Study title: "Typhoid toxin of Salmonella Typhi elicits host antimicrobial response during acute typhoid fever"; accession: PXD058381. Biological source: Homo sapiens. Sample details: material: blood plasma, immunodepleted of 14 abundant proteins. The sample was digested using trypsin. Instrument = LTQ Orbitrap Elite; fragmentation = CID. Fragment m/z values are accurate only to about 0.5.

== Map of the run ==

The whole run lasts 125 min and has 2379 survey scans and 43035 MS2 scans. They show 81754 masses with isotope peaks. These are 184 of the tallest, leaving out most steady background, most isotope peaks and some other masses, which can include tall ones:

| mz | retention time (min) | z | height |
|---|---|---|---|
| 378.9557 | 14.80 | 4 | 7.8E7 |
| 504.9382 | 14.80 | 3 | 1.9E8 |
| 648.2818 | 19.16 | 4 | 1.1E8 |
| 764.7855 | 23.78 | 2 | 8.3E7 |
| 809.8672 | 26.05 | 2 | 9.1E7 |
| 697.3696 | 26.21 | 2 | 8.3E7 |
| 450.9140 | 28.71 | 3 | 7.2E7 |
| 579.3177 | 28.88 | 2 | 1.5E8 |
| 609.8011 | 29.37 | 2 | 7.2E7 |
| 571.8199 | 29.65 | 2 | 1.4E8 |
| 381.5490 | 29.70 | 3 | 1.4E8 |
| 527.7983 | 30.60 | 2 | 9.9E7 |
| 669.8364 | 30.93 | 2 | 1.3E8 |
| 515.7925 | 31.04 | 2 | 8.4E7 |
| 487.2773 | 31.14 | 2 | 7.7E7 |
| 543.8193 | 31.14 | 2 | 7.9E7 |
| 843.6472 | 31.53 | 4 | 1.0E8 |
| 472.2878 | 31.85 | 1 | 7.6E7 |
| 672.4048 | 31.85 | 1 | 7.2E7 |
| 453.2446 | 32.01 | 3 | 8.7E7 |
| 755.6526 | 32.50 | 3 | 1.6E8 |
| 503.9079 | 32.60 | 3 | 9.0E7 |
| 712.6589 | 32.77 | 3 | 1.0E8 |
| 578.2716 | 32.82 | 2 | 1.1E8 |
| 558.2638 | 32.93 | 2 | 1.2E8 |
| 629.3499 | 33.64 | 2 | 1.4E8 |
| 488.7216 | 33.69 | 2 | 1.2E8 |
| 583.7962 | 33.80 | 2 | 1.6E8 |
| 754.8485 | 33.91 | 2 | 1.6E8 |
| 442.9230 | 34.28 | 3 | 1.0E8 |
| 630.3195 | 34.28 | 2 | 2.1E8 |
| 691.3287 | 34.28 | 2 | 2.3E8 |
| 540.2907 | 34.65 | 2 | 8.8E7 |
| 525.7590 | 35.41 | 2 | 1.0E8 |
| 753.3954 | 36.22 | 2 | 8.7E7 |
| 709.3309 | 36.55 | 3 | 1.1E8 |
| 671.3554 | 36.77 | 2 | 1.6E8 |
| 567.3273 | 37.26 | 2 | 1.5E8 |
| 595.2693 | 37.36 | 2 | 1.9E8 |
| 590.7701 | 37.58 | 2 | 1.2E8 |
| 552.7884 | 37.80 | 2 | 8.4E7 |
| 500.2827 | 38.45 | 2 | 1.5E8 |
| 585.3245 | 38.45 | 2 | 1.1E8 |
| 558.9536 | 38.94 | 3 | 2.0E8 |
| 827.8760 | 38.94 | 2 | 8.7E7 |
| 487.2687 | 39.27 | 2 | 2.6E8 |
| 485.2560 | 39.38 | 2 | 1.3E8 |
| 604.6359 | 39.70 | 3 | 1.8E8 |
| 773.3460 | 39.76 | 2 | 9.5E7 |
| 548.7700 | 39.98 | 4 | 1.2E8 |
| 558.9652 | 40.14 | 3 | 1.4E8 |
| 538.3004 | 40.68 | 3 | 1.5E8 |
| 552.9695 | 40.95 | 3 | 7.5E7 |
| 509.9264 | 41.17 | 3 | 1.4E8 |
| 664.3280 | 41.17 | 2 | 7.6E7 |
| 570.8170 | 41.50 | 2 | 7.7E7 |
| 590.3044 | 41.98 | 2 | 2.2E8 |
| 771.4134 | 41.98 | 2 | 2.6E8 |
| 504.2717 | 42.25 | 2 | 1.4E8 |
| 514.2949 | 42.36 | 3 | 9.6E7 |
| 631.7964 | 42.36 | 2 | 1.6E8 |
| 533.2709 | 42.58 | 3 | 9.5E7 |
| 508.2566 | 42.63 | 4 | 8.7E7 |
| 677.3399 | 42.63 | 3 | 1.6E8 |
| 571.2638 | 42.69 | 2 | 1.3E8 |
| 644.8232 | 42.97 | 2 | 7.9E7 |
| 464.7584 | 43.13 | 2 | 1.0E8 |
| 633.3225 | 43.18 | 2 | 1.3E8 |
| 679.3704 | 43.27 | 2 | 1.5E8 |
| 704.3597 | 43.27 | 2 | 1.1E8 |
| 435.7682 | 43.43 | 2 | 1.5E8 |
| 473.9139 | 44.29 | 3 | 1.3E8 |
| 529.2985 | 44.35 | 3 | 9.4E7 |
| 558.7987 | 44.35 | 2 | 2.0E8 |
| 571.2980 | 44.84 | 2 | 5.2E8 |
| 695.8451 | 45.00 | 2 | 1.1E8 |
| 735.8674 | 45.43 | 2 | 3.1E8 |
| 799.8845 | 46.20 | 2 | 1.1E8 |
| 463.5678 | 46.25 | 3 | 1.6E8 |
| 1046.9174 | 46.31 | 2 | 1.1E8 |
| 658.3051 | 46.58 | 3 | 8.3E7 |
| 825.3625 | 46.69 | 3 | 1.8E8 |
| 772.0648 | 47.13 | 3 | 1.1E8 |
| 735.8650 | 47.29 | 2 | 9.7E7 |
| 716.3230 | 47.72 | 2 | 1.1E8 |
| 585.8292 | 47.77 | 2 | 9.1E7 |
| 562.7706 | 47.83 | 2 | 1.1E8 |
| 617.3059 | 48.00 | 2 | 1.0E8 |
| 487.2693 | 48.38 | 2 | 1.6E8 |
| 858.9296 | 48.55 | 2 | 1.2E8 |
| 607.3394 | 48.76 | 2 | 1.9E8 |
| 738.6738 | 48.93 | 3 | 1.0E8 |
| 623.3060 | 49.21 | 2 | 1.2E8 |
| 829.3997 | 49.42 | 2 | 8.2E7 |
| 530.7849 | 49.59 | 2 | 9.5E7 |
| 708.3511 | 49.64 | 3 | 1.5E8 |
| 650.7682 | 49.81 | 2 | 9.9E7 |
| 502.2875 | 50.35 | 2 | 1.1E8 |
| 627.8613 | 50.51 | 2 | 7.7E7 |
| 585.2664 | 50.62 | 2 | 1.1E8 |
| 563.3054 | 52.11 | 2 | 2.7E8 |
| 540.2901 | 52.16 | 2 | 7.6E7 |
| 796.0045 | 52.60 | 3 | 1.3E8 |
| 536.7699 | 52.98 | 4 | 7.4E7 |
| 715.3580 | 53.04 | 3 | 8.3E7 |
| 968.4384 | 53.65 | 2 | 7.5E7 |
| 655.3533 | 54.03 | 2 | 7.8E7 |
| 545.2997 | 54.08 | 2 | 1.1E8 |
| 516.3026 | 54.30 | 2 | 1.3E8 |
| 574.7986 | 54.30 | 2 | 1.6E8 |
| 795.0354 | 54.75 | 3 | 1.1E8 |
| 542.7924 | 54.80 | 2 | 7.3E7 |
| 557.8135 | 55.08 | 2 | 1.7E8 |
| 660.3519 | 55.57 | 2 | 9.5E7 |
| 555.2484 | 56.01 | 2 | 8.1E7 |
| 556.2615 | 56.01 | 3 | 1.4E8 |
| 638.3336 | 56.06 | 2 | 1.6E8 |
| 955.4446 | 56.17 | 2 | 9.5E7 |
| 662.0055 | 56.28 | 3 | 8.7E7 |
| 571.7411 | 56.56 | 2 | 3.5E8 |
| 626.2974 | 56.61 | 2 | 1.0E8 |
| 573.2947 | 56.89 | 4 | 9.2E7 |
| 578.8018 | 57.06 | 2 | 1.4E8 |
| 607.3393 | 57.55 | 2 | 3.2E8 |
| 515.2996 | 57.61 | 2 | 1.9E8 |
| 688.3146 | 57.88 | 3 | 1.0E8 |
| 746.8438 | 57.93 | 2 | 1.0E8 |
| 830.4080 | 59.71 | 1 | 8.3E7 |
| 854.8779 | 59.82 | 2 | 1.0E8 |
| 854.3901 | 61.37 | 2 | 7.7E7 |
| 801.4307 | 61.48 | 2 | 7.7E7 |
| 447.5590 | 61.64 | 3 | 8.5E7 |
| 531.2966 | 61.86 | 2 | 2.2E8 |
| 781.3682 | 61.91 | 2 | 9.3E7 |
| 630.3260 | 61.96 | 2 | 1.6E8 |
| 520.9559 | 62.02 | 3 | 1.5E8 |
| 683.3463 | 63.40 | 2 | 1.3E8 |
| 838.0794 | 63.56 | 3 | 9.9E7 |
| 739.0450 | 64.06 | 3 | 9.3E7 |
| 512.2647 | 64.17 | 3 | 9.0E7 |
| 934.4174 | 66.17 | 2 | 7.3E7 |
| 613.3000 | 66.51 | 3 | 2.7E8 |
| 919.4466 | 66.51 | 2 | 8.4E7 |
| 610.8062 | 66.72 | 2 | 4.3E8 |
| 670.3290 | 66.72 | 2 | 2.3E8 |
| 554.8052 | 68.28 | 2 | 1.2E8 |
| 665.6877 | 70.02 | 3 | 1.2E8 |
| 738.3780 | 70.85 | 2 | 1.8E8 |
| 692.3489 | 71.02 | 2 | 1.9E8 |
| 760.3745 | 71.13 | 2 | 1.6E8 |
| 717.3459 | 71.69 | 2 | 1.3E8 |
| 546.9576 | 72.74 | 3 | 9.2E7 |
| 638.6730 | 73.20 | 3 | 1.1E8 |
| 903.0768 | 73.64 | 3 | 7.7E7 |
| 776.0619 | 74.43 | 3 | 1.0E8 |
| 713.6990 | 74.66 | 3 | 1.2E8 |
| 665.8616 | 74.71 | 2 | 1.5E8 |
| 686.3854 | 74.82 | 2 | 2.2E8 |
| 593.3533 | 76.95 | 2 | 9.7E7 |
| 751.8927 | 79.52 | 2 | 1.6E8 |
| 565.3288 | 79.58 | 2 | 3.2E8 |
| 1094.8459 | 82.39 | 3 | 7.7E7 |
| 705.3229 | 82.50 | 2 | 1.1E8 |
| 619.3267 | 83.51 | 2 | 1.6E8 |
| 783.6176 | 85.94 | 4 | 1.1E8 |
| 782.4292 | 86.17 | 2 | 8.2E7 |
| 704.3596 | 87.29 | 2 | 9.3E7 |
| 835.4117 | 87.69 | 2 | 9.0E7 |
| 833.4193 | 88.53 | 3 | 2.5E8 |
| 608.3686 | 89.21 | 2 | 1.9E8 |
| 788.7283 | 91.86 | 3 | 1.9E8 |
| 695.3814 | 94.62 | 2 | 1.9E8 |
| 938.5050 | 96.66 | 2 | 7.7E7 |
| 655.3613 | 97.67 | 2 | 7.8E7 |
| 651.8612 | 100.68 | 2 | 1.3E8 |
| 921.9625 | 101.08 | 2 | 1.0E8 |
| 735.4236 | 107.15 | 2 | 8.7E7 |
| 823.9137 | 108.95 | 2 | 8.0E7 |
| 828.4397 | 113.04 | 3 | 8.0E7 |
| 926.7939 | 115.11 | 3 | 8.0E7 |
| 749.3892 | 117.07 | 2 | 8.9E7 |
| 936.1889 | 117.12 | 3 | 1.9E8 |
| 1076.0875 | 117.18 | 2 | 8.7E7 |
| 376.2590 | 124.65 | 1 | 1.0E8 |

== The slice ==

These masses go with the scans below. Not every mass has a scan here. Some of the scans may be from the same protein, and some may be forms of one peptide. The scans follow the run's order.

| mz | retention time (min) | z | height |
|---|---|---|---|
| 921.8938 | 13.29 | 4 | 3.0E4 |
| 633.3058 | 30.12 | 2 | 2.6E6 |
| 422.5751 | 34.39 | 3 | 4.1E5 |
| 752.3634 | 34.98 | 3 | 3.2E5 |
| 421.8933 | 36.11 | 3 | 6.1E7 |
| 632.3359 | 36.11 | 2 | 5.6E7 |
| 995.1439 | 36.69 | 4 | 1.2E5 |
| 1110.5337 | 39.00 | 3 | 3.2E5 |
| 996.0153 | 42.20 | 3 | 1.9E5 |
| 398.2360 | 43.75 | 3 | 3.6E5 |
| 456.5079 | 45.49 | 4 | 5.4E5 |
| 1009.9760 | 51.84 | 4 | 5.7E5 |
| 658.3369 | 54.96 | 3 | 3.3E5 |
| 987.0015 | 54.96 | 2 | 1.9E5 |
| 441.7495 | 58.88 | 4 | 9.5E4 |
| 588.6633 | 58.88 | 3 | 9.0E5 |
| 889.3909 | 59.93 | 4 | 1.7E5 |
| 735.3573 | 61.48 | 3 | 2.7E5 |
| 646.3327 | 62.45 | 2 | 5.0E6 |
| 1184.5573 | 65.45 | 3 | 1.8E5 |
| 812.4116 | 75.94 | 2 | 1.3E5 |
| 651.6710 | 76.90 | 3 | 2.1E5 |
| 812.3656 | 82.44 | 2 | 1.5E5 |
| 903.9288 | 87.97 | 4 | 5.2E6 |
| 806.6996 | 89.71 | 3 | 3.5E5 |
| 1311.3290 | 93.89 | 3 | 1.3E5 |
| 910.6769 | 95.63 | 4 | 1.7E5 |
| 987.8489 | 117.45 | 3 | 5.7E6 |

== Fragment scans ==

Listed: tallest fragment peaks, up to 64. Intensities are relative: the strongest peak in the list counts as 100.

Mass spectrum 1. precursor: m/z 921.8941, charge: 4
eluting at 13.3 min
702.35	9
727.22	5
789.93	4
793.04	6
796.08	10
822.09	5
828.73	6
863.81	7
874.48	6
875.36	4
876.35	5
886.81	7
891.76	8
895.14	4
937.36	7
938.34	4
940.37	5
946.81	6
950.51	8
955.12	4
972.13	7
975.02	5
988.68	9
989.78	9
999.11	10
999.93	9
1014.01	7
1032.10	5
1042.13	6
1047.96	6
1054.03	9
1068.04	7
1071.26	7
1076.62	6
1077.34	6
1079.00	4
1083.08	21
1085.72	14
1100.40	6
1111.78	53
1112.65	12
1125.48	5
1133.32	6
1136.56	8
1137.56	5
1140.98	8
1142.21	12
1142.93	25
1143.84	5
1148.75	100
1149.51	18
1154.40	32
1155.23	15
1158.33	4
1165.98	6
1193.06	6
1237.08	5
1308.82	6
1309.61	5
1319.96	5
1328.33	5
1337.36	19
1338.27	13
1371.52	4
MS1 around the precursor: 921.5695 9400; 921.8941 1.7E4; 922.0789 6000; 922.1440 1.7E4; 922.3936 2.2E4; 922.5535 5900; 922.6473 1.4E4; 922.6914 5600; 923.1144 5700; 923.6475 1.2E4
Annotated peaks: y6 (702.35), y8 +TF (950.51), y20^2+ (1042.13), y21^2+ +S (1085.72), y23^2+ +SQ (1193.06), y27^2+ (1337.36), y27^3+ (891.76), y33^3+ (1111.78), y34^3+ +Q (1154.40), y15^2+ or y23^3+ (796.08)
Best candidate: SHQSSYGQHGSGSSQSSGYGQHGSSSGQTFGFGQ[+0.9840]HR (prob. 0.80) or SHQSSYGQHGSGSSQSSGYGQHGSSSGQ[+0.9840]TFGFGQHR (prob. 0.05)
Same sequence; the site is what is uncertain.

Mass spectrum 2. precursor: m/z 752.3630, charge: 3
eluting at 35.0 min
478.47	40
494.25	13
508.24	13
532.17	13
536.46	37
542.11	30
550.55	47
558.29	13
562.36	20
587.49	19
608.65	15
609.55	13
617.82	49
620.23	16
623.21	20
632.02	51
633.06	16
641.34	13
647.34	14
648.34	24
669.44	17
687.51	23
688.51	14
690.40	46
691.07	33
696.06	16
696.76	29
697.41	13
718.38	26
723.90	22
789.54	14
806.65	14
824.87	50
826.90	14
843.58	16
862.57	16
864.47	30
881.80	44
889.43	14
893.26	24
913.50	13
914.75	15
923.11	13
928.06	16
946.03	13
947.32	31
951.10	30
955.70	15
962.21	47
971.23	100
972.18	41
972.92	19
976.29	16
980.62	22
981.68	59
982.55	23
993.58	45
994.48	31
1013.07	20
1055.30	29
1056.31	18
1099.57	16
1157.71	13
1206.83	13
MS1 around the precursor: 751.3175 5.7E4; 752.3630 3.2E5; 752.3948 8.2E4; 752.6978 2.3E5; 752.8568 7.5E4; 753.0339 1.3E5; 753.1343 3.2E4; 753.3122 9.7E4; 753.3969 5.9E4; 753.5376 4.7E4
Annotated peaks: y4 (494.25), y7 +EQI (864.47), y8 +E (993.58), y10^2+ +HY (647.34), y15^2+ (971.23), y16^3+ +K (690.40), b10^2+ (632.02), b13^2+ +EEQ (824.87), b14^2+ +I (881.80), b15^2+ +E (946.03), b16^2+ +A (981.68), b17^2+ +F (1055.30), y6-NH3 (718.38), b5-H2O (558.29), b11-H2O^2+ (687.51), b9^2+ or b13^3+ (550.55), b9 or y17^2+ (1099.57), y8 iso1 (994.48)
Best candidate: GEKNFRTEHYEEQIEAFK (prob. 0.99)

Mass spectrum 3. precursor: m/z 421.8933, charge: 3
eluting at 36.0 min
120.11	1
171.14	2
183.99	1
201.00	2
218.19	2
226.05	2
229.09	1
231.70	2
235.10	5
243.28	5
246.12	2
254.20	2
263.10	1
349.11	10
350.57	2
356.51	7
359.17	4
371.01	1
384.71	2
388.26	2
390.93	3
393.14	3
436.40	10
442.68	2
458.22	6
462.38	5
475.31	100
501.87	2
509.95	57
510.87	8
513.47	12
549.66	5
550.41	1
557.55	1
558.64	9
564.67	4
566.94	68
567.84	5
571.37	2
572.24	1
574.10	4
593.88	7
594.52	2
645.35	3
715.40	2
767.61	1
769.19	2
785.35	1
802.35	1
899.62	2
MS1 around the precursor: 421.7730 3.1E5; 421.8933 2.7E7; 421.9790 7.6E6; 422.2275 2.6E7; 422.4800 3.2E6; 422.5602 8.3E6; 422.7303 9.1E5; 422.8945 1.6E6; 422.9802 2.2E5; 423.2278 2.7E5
Annotated peaks: y3 +SSR (349.11), y4 +L (462.38), y8^2+ (436.40), y9^2+ +F (509.95), y10^2+ +N (566.94), b2 +MN (246.12), b3 +F (393.14), b8^2+ (458.22), y10-NH3^2+ (558.64), a2 (218.19)
Best candidate: MNFRPGVLSSR (prob. 0.99)

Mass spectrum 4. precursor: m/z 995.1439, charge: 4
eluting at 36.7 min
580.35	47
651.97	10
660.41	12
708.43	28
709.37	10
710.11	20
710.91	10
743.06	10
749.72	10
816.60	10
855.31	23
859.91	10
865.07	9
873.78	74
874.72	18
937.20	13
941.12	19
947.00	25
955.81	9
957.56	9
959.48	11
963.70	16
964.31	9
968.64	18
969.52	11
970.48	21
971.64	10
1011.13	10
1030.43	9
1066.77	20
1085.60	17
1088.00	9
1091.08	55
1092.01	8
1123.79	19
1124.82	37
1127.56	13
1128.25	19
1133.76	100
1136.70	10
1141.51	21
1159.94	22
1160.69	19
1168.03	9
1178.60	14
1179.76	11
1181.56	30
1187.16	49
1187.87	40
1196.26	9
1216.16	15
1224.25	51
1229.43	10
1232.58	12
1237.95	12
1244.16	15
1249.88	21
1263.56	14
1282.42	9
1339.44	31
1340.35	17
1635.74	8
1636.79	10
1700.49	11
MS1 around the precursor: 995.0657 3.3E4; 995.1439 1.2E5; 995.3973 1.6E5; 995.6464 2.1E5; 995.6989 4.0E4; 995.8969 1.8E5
Annotated peaks: y5 (580.35), y6 +Q (708.43), y7 +F (855.31), y8 +D (970.48), y10 +GN (1141.51), y20^2+ (1181.56), b11^2+ (660.41), b12^2+ +V (710.11), b15^2+ +PTE (873.78), b18^2+ +PC[+57.0215]E (1066.77), b21^2+ +DAE (1224.25), b23^2+ +DD (1339.44), b28^2+ (1635.74), b28^3+ (1091.08), b29^3+ +Q (1133.76), b30^3+ +C[+57.0215] (1187.16), b32^3+ +ST (1249.88), y6 iso1 (709.37), y8 iso1 (971.64)
Best candidate: C[+57.0215]TDAVGDRRQC[+57.0215]VPTEPC[+57.0215]EDAEDDC[+57.0215]GNDFQC[+57.0215]STGR (prob. 0.99)

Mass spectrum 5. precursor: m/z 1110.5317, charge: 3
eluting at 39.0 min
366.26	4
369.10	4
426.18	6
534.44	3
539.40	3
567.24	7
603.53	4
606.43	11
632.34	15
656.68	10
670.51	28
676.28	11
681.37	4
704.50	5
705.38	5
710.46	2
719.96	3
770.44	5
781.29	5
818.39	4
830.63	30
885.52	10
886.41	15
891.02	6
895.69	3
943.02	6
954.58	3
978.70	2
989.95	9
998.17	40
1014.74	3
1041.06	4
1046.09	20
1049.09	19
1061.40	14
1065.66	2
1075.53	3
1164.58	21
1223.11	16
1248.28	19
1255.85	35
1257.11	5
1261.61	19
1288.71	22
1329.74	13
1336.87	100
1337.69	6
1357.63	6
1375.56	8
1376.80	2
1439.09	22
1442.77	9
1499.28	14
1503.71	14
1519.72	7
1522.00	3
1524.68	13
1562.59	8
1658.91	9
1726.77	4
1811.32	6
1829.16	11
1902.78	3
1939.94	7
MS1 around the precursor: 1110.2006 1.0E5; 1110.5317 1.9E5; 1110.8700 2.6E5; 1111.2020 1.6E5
Annotated peaks: -
Best candidate: unidentified

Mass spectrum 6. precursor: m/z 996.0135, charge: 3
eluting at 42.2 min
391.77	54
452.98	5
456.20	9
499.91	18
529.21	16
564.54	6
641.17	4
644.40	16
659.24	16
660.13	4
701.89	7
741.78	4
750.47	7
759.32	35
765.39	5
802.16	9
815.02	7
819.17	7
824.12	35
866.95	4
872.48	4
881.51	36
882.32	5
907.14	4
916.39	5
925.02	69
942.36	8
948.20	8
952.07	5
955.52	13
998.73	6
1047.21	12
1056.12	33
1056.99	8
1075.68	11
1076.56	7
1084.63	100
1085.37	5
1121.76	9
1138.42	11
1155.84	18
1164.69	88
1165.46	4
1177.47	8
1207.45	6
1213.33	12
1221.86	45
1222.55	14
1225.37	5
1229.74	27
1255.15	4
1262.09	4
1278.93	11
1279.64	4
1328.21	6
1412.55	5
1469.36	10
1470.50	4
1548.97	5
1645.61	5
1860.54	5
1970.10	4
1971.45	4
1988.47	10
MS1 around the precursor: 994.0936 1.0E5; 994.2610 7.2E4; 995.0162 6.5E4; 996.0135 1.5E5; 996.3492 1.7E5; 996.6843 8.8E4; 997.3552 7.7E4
Annotated peaks: y4 (529.21), y6^2+ +PR (391.77), y7^2+ +E (456.20), y8^2+ +S (499.91), y10^2+ +C[+57.0215]E (644.40), y11^2+ +D (701.89), y12^2+ +D (759.32), y13^2+ +E (824.12), y14^2+ +D (881.51), y15^2+ +S (925.02), y17^2+ +DF (1056.12), y18^2+ +G (1084.63), y19^2+ +C[+57.0215] (1164.69), y20^2+ +D (1221.86), y21^2+ +N (1278.93), b6 (659.24), b7 +C[+57.0215] (819.17), b10 +GDF (1138.42), b11 +S (1225.37), b13 +DE (1469.36), b17 (1988.47), b21^2+ (1229.74), y6-NH3 (765.39), y14-H2O^2+ (872.48), b6-H2O (641.17), b7-NH3 (802.16), b11-H2O (1207.45), b17-NH3 (1971.45), y17-H2O^2+ or y17-NH3^2+ (1047.21), y18-H2O^2+ or y18-NH3^2+ (1075.68), y19-NH3^2+ or y19-H2O^2+ (1155.84), y20-NH3^2+ or y20-H2O^2+ (1213.33), b6 iso1 (660.13), b13 iso1 (1470.50)
Best candidate: C[+39.9949]NGDNDC[+57.0215]GDFSDEDDC[+57.0215]ESEPRPPC[+57.0215]R (prob. 0.70)

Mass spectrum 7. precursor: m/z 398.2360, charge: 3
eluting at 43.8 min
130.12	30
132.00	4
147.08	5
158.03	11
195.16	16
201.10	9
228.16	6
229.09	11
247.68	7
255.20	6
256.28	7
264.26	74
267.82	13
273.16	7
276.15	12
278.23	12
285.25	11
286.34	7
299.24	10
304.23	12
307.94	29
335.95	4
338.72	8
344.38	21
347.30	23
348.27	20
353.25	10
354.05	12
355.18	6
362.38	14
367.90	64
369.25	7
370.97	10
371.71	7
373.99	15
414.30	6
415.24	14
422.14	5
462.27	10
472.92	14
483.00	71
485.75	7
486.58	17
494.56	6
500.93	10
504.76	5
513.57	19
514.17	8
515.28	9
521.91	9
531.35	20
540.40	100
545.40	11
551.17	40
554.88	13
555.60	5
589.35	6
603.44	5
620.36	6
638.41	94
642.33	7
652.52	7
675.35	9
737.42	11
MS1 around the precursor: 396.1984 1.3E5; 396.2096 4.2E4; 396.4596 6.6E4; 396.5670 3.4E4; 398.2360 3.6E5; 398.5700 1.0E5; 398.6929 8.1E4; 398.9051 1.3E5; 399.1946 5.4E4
Annotated peaks: y1 +K (147.08), y3 +SL (347.30), y4^2+ +F (247.68), y5 +G (551.17), y5^2+ (276.15), y6 +S (638.41), y7 +V (737.42), y7^2+ (369.25), y9^2+ +KV (483.00), y10^2+ +D (540.40), b2 +LD (229.09), b5^2+ +KVV (278.23), b6 +S (642.33), a2 (201.10)
Best candidate: LDKVVSGFSLK (prob. 0.99)

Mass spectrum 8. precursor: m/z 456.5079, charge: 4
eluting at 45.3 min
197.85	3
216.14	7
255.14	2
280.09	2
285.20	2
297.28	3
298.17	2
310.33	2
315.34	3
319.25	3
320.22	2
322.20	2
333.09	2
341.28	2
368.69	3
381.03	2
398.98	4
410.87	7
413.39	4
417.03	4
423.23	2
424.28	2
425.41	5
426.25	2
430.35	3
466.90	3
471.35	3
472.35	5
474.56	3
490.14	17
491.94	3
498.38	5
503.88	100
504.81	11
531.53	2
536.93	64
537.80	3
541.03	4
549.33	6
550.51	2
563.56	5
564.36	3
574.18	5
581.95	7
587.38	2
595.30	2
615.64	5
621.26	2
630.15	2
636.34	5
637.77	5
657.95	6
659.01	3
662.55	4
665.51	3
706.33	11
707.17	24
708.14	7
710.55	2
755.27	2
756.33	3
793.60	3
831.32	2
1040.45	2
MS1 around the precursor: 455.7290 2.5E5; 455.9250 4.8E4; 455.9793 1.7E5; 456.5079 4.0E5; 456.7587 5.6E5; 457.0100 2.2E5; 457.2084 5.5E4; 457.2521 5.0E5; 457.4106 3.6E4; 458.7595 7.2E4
Annotated peaks: y4 (549.33), y5 +I (662.55), y10^2+ (657.95), y11^2+ +P (706.33), y13^3+ +VP (536.93), b2 +SK (216.14), b3 +V (315.34), b3-H2O (297.28), y12^3+ or b9-H2O^2+ (503.88), y4 iso1 (550.51)
Best candidate: SKVPPPRDFHINLFR (prob. 0.95)

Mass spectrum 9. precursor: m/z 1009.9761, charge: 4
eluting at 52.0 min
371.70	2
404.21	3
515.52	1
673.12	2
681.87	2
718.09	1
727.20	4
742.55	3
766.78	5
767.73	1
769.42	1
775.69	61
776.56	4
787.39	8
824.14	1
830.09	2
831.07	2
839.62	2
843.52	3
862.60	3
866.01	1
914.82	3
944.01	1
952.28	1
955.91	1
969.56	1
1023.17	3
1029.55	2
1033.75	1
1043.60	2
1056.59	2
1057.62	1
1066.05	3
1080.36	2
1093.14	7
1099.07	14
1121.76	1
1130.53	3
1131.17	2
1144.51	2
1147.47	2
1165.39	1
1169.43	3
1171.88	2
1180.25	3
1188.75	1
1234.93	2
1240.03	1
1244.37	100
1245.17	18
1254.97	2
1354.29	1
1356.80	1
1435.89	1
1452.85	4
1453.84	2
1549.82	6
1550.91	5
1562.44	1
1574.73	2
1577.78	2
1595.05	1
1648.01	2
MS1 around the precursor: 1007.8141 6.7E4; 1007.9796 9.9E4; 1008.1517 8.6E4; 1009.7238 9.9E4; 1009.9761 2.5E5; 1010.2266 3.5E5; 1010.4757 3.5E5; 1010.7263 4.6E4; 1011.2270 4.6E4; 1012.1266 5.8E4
Annotated peaks: y3 +QEK (404.21), y6 +PLQ (742.55), y7 +T (843.52), y8 +A (914.82), y13 (1452.85), y13^2+ (727.20), y14 +P (1549.82), y14^2+ (775.69), b19^2+ (1023.17), b21^2+ +SQ (1130.53), b22^2+ +V (1180.25), b22^3+ (787.39), b23^2+ +Q (1244.37), b31^3+ (1099.07), y13 iso1 (1453.84), y14 iso1 (1550.91)
Best candidate: SLPMDHPDSSQHGPPFEGQSQVQPPPSQEATPLQQEK picked at isotope +1 (prob. 0.85)

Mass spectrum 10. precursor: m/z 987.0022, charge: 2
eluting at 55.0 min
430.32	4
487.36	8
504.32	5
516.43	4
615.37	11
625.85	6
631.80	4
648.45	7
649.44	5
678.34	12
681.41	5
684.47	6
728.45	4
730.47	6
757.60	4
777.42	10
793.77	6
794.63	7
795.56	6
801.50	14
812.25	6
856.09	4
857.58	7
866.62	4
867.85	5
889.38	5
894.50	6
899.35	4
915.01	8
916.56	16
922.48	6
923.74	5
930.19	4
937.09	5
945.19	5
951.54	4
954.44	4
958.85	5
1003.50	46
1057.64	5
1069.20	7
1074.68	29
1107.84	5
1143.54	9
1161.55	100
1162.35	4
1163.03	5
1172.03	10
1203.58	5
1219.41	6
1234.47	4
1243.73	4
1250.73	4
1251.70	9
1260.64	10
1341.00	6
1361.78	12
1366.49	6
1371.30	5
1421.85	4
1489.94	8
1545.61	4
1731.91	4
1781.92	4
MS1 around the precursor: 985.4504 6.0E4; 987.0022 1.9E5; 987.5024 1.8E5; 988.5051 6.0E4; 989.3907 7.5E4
Annotated peaks: y4 (487.36), y5 +Q (615.37), y6 +D (730.47), y7 +A (801.50), y8 +D (916.56), y9 +S (1003.50), y10 +A (1074.68), y11 +S (1161.55), y12 +V (1260.64), y13 +T (1361.78), y13^2+ (681.41), y16 +LEQ (1731.91), y16^2+ (866.62), b10 (1057.64), y11-H2O (1143.54), b7-H2O (794.63), b17-NH3 (1781.92), y11 iso1 (1162.35)
Best candidate: QLLEQTVSASDADQQALR (prob. 0.99)

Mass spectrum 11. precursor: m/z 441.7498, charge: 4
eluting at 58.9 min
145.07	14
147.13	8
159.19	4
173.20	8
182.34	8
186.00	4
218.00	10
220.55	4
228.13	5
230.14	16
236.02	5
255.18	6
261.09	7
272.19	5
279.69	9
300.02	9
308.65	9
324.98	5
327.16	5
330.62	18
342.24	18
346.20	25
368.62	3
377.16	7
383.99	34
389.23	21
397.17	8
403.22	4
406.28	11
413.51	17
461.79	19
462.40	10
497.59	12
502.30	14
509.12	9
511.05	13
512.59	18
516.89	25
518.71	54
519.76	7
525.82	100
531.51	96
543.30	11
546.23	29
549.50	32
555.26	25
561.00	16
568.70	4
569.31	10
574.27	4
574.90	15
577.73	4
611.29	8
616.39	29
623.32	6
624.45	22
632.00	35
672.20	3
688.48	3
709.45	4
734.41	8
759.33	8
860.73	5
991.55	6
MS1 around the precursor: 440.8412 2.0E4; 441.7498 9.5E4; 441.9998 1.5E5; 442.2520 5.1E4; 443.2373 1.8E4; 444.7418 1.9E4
Annotated peaks: y1 +K (147.13), y3 +NQ (389.23), y4 +I (502.30), y5 +N (616.39), y13^3+ (531.51), b2 +TA (173.20), b3 +V (272.19), b7^2+ (397.17), b8^2+ +E (461.79), b9^2+ +I (518.71), b9^3+ (346.20), b10^2+ +L (574.90), b10^3+ (383.99), b11^2+ +N (632.00), b12^2+ +I (688.48), b13^3+ +N (497.59), a2 (145.07), y5^2+ or b8^3+ (308.65), y14^3+ or y9-H2O^2+ (555.26)
Best candidate: TAVDHIREILNINQK (prob. 0.99)

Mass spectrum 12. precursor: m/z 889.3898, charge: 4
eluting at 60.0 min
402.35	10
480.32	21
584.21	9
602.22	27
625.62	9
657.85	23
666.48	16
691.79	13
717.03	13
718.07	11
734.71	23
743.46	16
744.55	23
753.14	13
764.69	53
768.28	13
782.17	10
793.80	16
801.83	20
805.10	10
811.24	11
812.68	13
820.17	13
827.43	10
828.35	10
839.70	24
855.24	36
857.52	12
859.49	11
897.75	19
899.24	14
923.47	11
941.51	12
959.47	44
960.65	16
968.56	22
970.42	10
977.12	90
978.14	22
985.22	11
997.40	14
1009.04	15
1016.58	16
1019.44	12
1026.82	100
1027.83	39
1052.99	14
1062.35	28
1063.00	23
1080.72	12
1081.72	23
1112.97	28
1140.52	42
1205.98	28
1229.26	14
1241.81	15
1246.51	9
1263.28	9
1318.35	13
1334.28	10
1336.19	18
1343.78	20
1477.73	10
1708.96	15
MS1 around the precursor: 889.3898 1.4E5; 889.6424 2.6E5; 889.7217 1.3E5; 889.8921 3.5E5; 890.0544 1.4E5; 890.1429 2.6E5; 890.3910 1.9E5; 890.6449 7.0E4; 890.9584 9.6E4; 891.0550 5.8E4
Annotated peaks: y4 (402.35), y6 +SL (602.22), y11 (1080.72), y16^2+ (782.17), y17^2+ +N[+0.9840] (839.70), y19^2+ +C[+57.0215]D (977.12), y20^2+ +V (1026.82), y21^2+ +A (1062.35), y22^2+ +T (1112.97), y24^2+ +GE (1205.98), y25^2+ +D (1263.28), b11^2+ (666.48), b12^2+ +T (717.03), b14^2+ +AV (801.83), b24^2+ (1343.78), b27^3+ +PGI (985.22), b18-H2O^2+ (1016.58)
Best candidate: QC[+57.0215]RPNGMWDGETAVC[+57.0215]DN[+0.9840]GAGHC[+57.0215]PNPGISLGAVR (prob. 0.80) or QC[+57.0215]RPNGMWDGETAVC[+57.0215]DNGAGHC[+57.0215]PN[+0.9840]PGISLGAVR (prob. 0.10)
Same sequence; the site is what is uncertain.

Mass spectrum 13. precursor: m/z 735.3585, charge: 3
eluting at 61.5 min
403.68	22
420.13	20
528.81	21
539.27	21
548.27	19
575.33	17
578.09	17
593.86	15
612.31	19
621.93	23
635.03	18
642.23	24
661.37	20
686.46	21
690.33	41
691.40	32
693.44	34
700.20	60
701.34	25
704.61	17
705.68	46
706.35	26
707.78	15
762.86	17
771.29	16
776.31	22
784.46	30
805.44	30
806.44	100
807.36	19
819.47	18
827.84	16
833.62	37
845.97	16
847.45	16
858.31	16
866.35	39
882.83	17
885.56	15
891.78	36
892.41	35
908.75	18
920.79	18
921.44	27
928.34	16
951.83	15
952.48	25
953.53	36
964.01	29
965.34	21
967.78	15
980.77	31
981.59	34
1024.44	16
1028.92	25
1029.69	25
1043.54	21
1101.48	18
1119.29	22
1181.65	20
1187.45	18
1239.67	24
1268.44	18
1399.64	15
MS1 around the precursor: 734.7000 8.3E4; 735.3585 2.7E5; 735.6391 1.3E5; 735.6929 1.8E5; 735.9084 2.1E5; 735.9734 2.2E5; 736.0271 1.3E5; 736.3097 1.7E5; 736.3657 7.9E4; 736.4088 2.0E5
Annotated peaks: y6 (575.33), y7 +D (690.33), y11 (1181.65), y13 +FA (1399.64), y13^2+ (700.20), b7 (805.44), b8 +F (952.48), b11 +ATD (1239.67), b14-H2O^2+ (806.44), b16-H2O^2+ (885.56), a6 (706.35), y9 or b18^2+ (965.34)
Best candidate: [+27.9949]-RLYGSEAFATDFQDSAAAKK (prob. 0.50) or RLYGS[+27.9949]EAFATDFQDSAAAKK (prob. 0.30)
Same sequence; the site is what is uncertain.

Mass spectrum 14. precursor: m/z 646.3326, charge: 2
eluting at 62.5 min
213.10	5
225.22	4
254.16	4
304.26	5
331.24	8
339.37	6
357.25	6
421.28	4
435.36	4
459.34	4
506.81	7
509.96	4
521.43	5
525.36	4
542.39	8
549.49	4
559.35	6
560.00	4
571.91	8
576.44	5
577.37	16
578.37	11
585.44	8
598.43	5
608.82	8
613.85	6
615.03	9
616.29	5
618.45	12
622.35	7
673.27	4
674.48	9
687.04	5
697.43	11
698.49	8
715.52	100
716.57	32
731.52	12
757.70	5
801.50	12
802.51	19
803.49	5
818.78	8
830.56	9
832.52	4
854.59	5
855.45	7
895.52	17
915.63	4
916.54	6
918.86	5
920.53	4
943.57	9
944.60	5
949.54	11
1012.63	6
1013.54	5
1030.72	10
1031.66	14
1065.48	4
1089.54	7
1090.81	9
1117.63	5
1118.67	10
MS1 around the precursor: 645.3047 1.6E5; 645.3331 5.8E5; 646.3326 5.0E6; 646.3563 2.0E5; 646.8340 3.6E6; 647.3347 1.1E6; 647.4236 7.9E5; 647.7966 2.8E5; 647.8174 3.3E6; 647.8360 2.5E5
Annotated peaks: y6 (618.45), y7 +P (715.52), y9^2+ +FR (509.96), b3 +[+27.9949]-MNF (421.28), b4 +R (577.37), b5 +P (674.48), b6 +G (731.52), b7 +V (830.56), b8 +L (943.57), b9 +S (1030.72), b10 +S (1117.63), y3-H2O (331.24), y7-H2O (697.43), y8-NH3 (854.59), b4-H2O (559.35), b9-H2O (1012.63), a7 (802.51), a8 (915.63), y7 iso1 (716.57), b8 iso1 (944.60)
Best candidate: [+27.9949]-MNFRPGVLSSR (prob. 0.85)

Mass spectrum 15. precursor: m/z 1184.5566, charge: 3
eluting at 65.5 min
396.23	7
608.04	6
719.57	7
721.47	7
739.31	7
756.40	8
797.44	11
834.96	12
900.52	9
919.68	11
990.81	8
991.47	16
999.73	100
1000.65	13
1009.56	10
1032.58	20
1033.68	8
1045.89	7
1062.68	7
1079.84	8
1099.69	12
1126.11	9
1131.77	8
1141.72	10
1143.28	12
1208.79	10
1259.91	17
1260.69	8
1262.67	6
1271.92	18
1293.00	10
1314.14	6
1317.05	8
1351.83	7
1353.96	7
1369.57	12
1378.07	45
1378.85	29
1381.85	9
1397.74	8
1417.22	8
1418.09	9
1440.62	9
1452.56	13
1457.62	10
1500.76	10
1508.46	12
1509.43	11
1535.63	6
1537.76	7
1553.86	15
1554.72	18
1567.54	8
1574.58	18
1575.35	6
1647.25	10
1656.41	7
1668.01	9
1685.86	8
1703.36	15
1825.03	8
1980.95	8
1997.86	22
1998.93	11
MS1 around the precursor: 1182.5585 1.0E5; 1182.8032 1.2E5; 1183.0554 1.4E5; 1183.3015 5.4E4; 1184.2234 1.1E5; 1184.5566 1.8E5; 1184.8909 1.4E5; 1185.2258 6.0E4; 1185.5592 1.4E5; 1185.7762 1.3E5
Annotated peaks: y7 (719.57), y9 +EA (919.68), y10 +L (1032.58), y11 +V (1131.77), y12 +Q (1259.91), y14^2+ +N[+0.9840]H (756.40), y16 +SS (1685.86), y19^2+ +PTD (999.73), y26^2+ (1378.07), y29^2+ +MTC[+57.0215] (1574.58), b6 (797.44), b8 +PD (1009.56), b12 (1440.62), b13 +I (1553.86), b23^2+ (1317.05), b24^2+ +E (1381.85), b25^2+ +A (1417.22), b26^2+ +A (1452.56), b28^3+ +TE (1045.89), b30^2+ +SL (1668.01), b13-H2O (1535.63), b8-H2O or y19-H2O^2+ (991.47), b31^2+ or y31-H2O^2+ (1703.36), y10 iso1 (1033.68), b13 iso1 (1554.72)
Best candidate: KIYMTC[+57.0215]PDC[+57.0215]PSSIPTDSSN[+0.9840]HQVLEAATESLAK (prob. 0.45) or KIYMTC[+57.0215]PDC[+57.0215]PSSIPTDSSNHQ[+0.9840]VLEAATESLAK (prob. 0.40)
Same sequence; the site is what is uncertain.

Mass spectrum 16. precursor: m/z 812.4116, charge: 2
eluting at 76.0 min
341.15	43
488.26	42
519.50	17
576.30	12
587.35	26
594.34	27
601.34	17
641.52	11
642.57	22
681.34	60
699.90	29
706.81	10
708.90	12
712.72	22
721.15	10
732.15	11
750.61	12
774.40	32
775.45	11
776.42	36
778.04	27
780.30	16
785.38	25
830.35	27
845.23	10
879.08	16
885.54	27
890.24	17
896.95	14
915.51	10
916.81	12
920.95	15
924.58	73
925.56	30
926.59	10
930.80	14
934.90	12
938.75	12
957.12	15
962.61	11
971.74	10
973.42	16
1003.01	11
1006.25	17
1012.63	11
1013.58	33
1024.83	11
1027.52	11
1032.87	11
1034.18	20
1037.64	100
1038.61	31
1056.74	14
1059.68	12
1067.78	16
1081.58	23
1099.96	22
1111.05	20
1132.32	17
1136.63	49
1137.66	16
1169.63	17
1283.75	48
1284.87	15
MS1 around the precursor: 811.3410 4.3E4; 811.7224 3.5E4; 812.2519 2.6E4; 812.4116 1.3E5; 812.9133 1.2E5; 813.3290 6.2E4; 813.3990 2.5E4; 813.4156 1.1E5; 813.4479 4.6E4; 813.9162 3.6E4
Annotated peaks: y6 (594.34), y7 +S (681.34), y9 +DK (924.58), y10 +I (1037.64), y10^2+ (519.50), y11 +V (1136.63), y12 +F (1283.75), y12^2+ (642.57), b3 +[+27.9949]-NVV (341.15), b4 +F (488.26), b5 +V (587.35), y6-H2O (576.30), b9-H2O (1012.63), b9-NH3 (1013.58), y10 iso1 (1038.61), y11 iso1 (1137.66), y12 iso1 (1284.87)
Best candidate: [+27.9949]-NVVFVIDKSGSMSGR (prob. 0.40)

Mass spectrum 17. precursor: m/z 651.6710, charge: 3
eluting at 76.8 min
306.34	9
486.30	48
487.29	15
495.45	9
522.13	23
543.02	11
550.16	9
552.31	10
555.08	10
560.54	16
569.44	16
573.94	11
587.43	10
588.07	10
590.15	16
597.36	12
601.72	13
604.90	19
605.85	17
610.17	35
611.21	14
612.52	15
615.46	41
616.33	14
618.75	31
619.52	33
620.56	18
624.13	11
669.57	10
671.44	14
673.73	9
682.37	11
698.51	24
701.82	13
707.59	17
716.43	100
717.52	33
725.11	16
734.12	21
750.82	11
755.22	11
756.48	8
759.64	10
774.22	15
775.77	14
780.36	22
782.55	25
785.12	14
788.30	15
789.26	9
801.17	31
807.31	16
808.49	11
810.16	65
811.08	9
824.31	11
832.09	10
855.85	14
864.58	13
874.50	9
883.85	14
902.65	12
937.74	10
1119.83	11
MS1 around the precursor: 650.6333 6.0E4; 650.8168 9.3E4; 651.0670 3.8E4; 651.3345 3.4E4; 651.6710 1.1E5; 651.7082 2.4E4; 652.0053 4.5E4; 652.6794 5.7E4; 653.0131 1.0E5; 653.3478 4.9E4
Annotated peaks: y4 (486.30), y5 +E (615.46), y6 +T (716.43), y8 +SV (902.65), y13^2+ (759.64), y14^2+ +T (810.16), y15^2+ +F (883.85), b6 (807.31), b9^2+ +KDS (569.44), b10^2+ +V (618.75), b11^2+ +T (669.57), b12^2+ +E (734.12), y5-H2O (597.36), y14-H2O^2+ (801.17), y4 iso1 (487.29), y5 iso1 (616.33), y6 iso1 (717.52), b6 iso1 (808.49)
Best candidate: WFTC[+57.0215]VLKDSVTETLPR picked at isotope +1 (prob. 0.99)

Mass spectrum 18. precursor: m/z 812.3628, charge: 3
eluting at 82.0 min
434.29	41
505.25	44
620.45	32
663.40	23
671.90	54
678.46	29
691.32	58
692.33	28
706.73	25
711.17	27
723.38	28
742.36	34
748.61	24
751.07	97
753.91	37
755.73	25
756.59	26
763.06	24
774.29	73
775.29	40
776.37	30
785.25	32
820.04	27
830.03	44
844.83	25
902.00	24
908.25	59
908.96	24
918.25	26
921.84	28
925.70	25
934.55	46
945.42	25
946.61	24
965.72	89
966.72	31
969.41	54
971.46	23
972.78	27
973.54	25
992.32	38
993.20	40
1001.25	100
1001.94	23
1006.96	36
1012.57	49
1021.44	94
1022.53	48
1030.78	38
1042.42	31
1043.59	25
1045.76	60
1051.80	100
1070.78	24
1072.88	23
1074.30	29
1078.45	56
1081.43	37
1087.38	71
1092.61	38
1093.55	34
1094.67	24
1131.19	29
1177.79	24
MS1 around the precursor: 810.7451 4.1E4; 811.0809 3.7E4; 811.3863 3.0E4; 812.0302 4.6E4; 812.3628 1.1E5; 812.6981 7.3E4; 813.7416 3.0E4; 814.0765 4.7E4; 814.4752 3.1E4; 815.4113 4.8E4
Annotated peaks: y4 (434.29), y5 +A (505.25), y6 +W (691.32), y8 +QD (934.55), y9 +F (1081.43), y11^2+ +M[+15.9949]N (671.90), y16^2+ (921.84), b7 (908.25), b8 +L (1021.44), b9 +A (1092.61), b10^2+ +M[+15.9949] (620.45), b12^2+ +NF (751.07), b15^2+ +QDW (965.72), b16^2+ +A (1001.25), b17^2+ +T (1051.80), b18^2+ +A (1087.38), y6 iso1 (692.33), b8 iso1 (1022.53)
Best candidate: HYYESEVLAM[+15.9949]NFQDWATASR picked at isotope +1 (prob. 0.55) or HYYESEVLAM[+15.9949]N[+0.9840]FQDWATASR (prob. 0.35)

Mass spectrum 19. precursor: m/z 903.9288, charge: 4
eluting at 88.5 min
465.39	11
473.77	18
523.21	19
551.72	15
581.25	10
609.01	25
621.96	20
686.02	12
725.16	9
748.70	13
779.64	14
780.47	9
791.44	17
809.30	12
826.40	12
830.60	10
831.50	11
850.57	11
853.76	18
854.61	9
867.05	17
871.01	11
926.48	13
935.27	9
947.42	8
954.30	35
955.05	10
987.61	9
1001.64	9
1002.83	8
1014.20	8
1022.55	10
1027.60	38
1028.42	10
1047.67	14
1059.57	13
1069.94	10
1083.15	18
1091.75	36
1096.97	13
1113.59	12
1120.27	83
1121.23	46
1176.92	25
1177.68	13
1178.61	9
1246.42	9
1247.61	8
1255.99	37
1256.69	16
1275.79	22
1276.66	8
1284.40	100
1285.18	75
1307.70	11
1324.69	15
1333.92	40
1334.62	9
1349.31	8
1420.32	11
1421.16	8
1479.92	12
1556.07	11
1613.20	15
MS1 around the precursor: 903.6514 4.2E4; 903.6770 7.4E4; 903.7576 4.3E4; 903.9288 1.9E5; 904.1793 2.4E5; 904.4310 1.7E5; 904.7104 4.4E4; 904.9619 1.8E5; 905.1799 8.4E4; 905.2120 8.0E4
Annotated peaks: y17^2+ (954.30), y18^2+ +F (1027.60), y19^2+ +Q (1091.75), y20^2+ +G (1120.27), y21^2+ +L (1176.92), y23^2+ +GT (1255.99), y24^2+ +G (1284.40), y25^2+ +V (1333.92), b7 (809.30), b8^2+ +H (473.77), b9^2+ +V (523.21), b10^2+ +G (551.72), b16^2+ (853.76), b24^2+ (1334.62), b30^2+ (1613.20), b17^2+ or y26^3+ (935.27)
Best candidate: DTDRFSSHVGGTLGQFYQEVLWGSPAASDDGRR picked at isotope +1 (prob. 0.30) or DTDRFSSHVGGTLGQ[+0.9840]FYQEVLWGSPAASDDGRR (prob. 0.05)

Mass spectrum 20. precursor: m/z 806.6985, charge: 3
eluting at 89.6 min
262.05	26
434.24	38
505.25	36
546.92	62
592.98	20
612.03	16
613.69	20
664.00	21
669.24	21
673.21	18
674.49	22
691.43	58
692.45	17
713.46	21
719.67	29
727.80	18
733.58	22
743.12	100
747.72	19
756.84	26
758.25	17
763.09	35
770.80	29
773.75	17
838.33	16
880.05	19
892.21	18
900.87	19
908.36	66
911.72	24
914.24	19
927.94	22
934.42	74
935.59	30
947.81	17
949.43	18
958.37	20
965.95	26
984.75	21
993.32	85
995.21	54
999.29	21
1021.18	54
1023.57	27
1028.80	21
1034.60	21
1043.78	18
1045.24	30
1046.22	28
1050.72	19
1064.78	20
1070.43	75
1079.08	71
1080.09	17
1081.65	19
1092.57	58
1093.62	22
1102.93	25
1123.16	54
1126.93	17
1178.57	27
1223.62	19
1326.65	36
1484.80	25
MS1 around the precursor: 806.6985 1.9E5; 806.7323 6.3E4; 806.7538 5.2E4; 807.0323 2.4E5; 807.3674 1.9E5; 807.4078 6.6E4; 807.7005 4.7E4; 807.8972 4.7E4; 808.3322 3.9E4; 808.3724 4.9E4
Annotated peaks: y2 +SR (262.05), y4 +TA (434.24), y5 +A (505.25), y6 +W (691.43), y8 +QD (934.42), y9 +F (1081.65), y11 +MN (1326.65), y11^2+ (664.00), b7 (908.36), b9 +LA (1092.57), b9^2+ (546.92), b10 +M (1223.62), b11^2+ +N (669.24), b12 +F (1484.80), b12^2+ (743.12), b16^2+ (993.32), b17^2+ +T (1043.78), b18^2+ +A (1079.08), b17-H2O^2+ (1034.60), y6 iso1 (692.45), y8 iso1 (935.59), b9 iso1 (1093.62)
Best candidate: HYYESEVLAMNFQDWATASR (prob. 0.99)

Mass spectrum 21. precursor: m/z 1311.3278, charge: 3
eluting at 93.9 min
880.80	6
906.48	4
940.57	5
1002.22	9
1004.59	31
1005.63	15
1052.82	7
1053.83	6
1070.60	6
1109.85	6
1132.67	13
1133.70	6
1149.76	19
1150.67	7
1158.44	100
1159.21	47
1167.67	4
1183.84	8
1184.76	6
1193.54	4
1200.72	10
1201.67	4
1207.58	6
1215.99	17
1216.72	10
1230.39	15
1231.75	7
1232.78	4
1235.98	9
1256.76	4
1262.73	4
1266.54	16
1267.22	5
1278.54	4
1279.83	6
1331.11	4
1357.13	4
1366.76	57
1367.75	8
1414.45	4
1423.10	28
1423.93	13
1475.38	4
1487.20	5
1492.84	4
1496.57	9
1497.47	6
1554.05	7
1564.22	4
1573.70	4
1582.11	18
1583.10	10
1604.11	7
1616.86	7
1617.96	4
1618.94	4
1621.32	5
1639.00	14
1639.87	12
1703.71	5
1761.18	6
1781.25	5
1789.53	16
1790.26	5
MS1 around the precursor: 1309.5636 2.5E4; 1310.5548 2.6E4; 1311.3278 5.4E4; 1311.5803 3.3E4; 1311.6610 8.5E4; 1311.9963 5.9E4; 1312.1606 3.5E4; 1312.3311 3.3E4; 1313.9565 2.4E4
Annotated peaks: y8 (1004.59), y9 +K (1132.67), y10 +V (1231.75), y13 +LC[+57.0215]V (1604.11), y17^2+ (1002.22), y18^2+ +T (1052.82), y20^2+ +PN[+0.9840] (1158.44), y21^2+ +D (1215.99), y22^2+ +T (1266.54), y24^2+ +IS (1366.76), y25^2+ +I (1423.10), y26^2+ +F (1496.57), y27^2+ +N (1554.05), y28^2+ +G (1582.11), y31^2+ +NEN (1761.18), y32^2+ +G (1789.53), y33^3+ +Q (1235.98), b9 (940.57), b11 +FI (1200.72), b15 (1616.86), y20-H2O^2+ (1149.76), b10-NH3 (1070.60), y8 iso1 (1005.63), y9 iso1 (1133.70), b11 iso1 (1201.67), y10 iso1 (1232.78), b15 iso1 (1617.96)
Best candidate: ILQGNENGNFIISTDPN[+0.9840]TNEGVLC[+57.0215]VVKPLNYEVNR (prob. 0.50) or ILQGNENGNFIISTDPNTN[+0.9840]EGVLC[+57.0215]VVKPLNYEVNR (prob. 0.30)
Same sequence; the site is what is uncertain.

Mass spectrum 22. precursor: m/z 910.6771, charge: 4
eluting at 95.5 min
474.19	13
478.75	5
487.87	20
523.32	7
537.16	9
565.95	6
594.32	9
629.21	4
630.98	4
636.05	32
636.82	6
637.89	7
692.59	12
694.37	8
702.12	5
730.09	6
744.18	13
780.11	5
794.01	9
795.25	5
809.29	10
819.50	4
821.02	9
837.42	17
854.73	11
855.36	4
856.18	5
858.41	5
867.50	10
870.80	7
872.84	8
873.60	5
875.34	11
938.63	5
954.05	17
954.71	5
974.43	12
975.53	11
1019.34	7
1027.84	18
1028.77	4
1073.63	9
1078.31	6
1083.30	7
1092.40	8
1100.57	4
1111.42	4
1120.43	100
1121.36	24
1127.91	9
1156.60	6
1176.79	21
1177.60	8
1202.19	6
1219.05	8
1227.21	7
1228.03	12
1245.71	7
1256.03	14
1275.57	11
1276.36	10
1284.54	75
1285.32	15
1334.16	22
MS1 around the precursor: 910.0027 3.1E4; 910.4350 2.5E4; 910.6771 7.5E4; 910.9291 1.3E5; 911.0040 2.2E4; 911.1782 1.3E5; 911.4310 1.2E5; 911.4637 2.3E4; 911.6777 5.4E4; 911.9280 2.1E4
Annotated peaks: y12^2+ (637.89), y13^2+ +L (694.37), y14^2+ +V (744.18), y17^2+ +YQE (954.05), y18^2+ +F (1027.84), y20^2+ +GQ (1120.43), y21^2+ +L (1176.79), y22^2+ +T (1227.21), y23^2+ +G (1256.03), y24^2+ +G (1284.54), b7 (837.42), b8 +H (974.43), b8^2+ (487.87), b9 +V (1073.63), b9^2+ (537.16), b10^2+ +G (565.95), b11^2+ +G (594.32), b15^2+ (794.01), b16^2+ +F (867.50), a7 (809.29), b12-H2O^2+ or y17^3+ (636.05)
Best candidate: [+27.9949]-DTDRFSSHVGGTLGQFYQEVLWGSPAASDDGRR (prob. 0.75)

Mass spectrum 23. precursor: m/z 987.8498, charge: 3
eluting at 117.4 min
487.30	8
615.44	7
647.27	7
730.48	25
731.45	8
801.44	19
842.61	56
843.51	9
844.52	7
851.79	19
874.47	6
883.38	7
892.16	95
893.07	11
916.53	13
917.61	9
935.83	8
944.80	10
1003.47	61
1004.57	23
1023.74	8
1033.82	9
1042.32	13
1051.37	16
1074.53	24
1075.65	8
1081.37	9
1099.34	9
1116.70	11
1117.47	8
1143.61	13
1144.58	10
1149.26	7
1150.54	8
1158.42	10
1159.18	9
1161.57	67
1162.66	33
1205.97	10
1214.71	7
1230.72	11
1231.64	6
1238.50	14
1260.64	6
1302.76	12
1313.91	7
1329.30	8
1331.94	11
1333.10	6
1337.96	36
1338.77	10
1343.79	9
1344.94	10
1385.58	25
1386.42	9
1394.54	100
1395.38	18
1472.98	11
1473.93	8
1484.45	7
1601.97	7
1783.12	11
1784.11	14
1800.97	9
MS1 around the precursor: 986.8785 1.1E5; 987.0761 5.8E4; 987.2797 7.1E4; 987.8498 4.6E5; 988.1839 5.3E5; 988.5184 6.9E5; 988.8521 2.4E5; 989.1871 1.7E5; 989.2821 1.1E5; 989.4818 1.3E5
Compared with scan 10, this peptide measures about 988.54 Da heavier. The peaks in common include that scan's y5, y6, y7, y8, y9, y10, y11 and y12.
Annotated peaks: y4 (487.30), y5 +Q (615.44), y6 +D (730.48), y7 +A (801.44), y8 +D (916.53), y9 +S (1003.47), y10 +A (1074.53), y11 +S (1161.57), y12 +V (1260.64), y19^2+ (1051.37), y21^2+ +TI (1158.42), y22^2+ +L (1214.71), y24^2+ +AY (1331.94), b5 (647.27), b10 (1230.72), b11 +L (1343.79), b12 +E (1472.98), b14^2+ +QT (851.79), b15 +V (1800.97), b16^2+ +S (944.80), b18^2+ +AS (1023.74), b19^2+ +D (1081.37), b20^2+ +A (1116.70), b22^2+ +DQ (1238.50), b24^2+ +QA (1337.96), b25^2+ +L (1394.54), y11-H2O (1143.61), y21-H2O^2+ (1149.26), b14-H2O^2+ (842.61), b15-H2O^2+ (892.16), y6 iso1 (731.45), y8 iso1 (917.61), y9 iso1 (1004.57), y10 iso1 (1075.65), y11 iso1 (1162.66), b10 iso1 (1231.64), b12 iso1 (1473.93)
Best candidate: LWAYLTIQQLLEQTVSASDADQQALR (prob. 0.99)

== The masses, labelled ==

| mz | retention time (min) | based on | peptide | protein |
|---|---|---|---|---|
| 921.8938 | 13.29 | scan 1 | SHQSSYGQHGSGSSQSSGYGQHGSSSGQTFGFGQ[+0.9840]HR (site uncertain) | FLG2, a contaminant |
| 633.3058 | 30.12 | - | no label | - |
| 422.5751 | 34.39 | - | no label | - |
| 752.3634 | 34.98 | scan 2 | GEKNFRTEHYEEQIEAFK | C9 |
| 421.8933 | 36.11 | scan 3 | MNFRPGVLSSR | ITIH4 |
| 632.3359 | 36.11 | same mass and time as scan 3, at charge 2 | MNFRPGVLSSR | ITIH4 |
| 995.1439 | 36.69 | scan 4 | C[+57.0215]TDAVGDRRQC[+57.0215]VPTEPC[+57.0215]EDAEDDC[+57.0215]GNDFQC[+57.0215]STGR | C9 |
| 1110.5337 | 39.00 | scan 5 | no label | - |
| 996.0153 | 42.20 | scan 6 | C[+39.9949]NGDNDC[+57.0215]GDFSDEDDC[+57.0215]ESEPRPPC[+57.0215]R (uncertain) | C9, if the peptide is right |
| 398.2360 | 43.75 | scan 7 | LDKVVSGFSLK | F11 |
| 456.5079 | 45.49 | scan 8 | SKVPPPRDFHINLFR | C2 |
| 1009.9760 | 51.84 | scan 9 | SLPMDHPDSSQHGPPFEGQSQVQPPPSQEATPLQQEK picked at isotope +1 | ECM1 |
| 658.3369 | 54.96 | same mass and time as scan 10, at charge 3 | QLLEQTVSASDADQQALR | ITIH4 |
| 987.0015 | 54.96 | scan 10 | QLLEQTVSASDADQQALR | ITIH4 |
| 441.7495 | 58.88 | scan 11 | TAVDHIREILNINQK | C2 |
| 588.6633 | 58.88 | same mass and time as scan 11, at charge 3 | TAVDHIREILNINQK | C2 |
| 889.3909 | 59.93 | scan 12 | QC[+57.0215]RPNGMWDGETAVC[+57.0215]DN[+0.9840]GAGHC[+57.0215]PNPGISLGAVR (site uncertain) | C2 |
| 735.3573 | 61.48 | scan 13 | [+27.9949]-RLYGSEAFATDFQDSAAAKK (site uncertain) | SERPINA3 |
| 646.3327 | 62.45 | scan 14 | [+27.9949]-MNFRPGVLSSR | ITIH4 |
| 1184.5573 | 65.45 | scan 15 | KIYMTC[+57.0215]PDC[+57.0215]PSSIPTDSSN[+0.9840]HQVLEAATESLAK (site uncertain) | FETUB |
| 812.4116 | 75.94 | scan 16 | [+27.9949]-NVVFVIDKSGSMSGR (only a guess) | ITIH4, if the peptide is right |
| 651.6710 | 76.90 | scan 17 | WFTC[+57.0215]VLKDSVTETLPR picked at isotope +1 | F11 |
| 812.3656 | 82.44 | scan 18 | HYYESEVLAM[+15.9949]NFQDWATASR picked at isotope +1 (modification uncertain) | SERPINA6 |
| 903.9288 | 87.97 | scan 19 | DTDRFSSHVGGTLGQFYQEVLWGSPAASDDGRR picked at isotope +1 (only a guess) | ITIH4, if the peptide is right |
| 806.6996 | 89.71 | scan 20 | HYYESEVLAMNFQDWATASR | SERPINA6 |
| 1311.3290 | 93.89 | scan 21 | ILQGNENGNFIISTDPN[+0.9840]TNEGVLC[+57.0215]VVKPLNYEVNR (uncertain) | DSC1, a contaminant, if the peptide is right |
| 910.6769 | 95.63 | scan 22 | [+27.9949]-DTDRFSSHVGGTLGQFYQEVLWGSPAASDDGRR (uncertain) | ITIH4, if the peptide is right |
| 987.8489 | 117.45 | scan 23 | LWAYLTIQQLLEQTVSASDADQQALR | ITIH4 |

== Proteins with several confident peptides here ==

- Scans 2 and 4: 2 peptides of Complement component C9 (C9, P02748). These scans cover residues 78-111 and 208-225 of its 559 residues. Scan 6 may belong here too.
- Scans 3, 10, 14 and 23: 3 peptides of Inter-alpha-trypsin inhibitor heavy chain H4 (ITIH4, Q14624). These scans cover residues 547-572 and 658-668 of its 930 residues. Scans 16, 19 and 22 may belong here too.
- Scans 7 and 17: 2 peptides of Coagulation factor XI (F11, P03951). These scans cover residues 73-88 and 181-191 of its 625 residues.
- Scans 8, 11 and 12: 3 peptides of Complement C2 (C2, P06681). These scans cover residues 130-162, 387-401 and 720-734 of its 752 residues.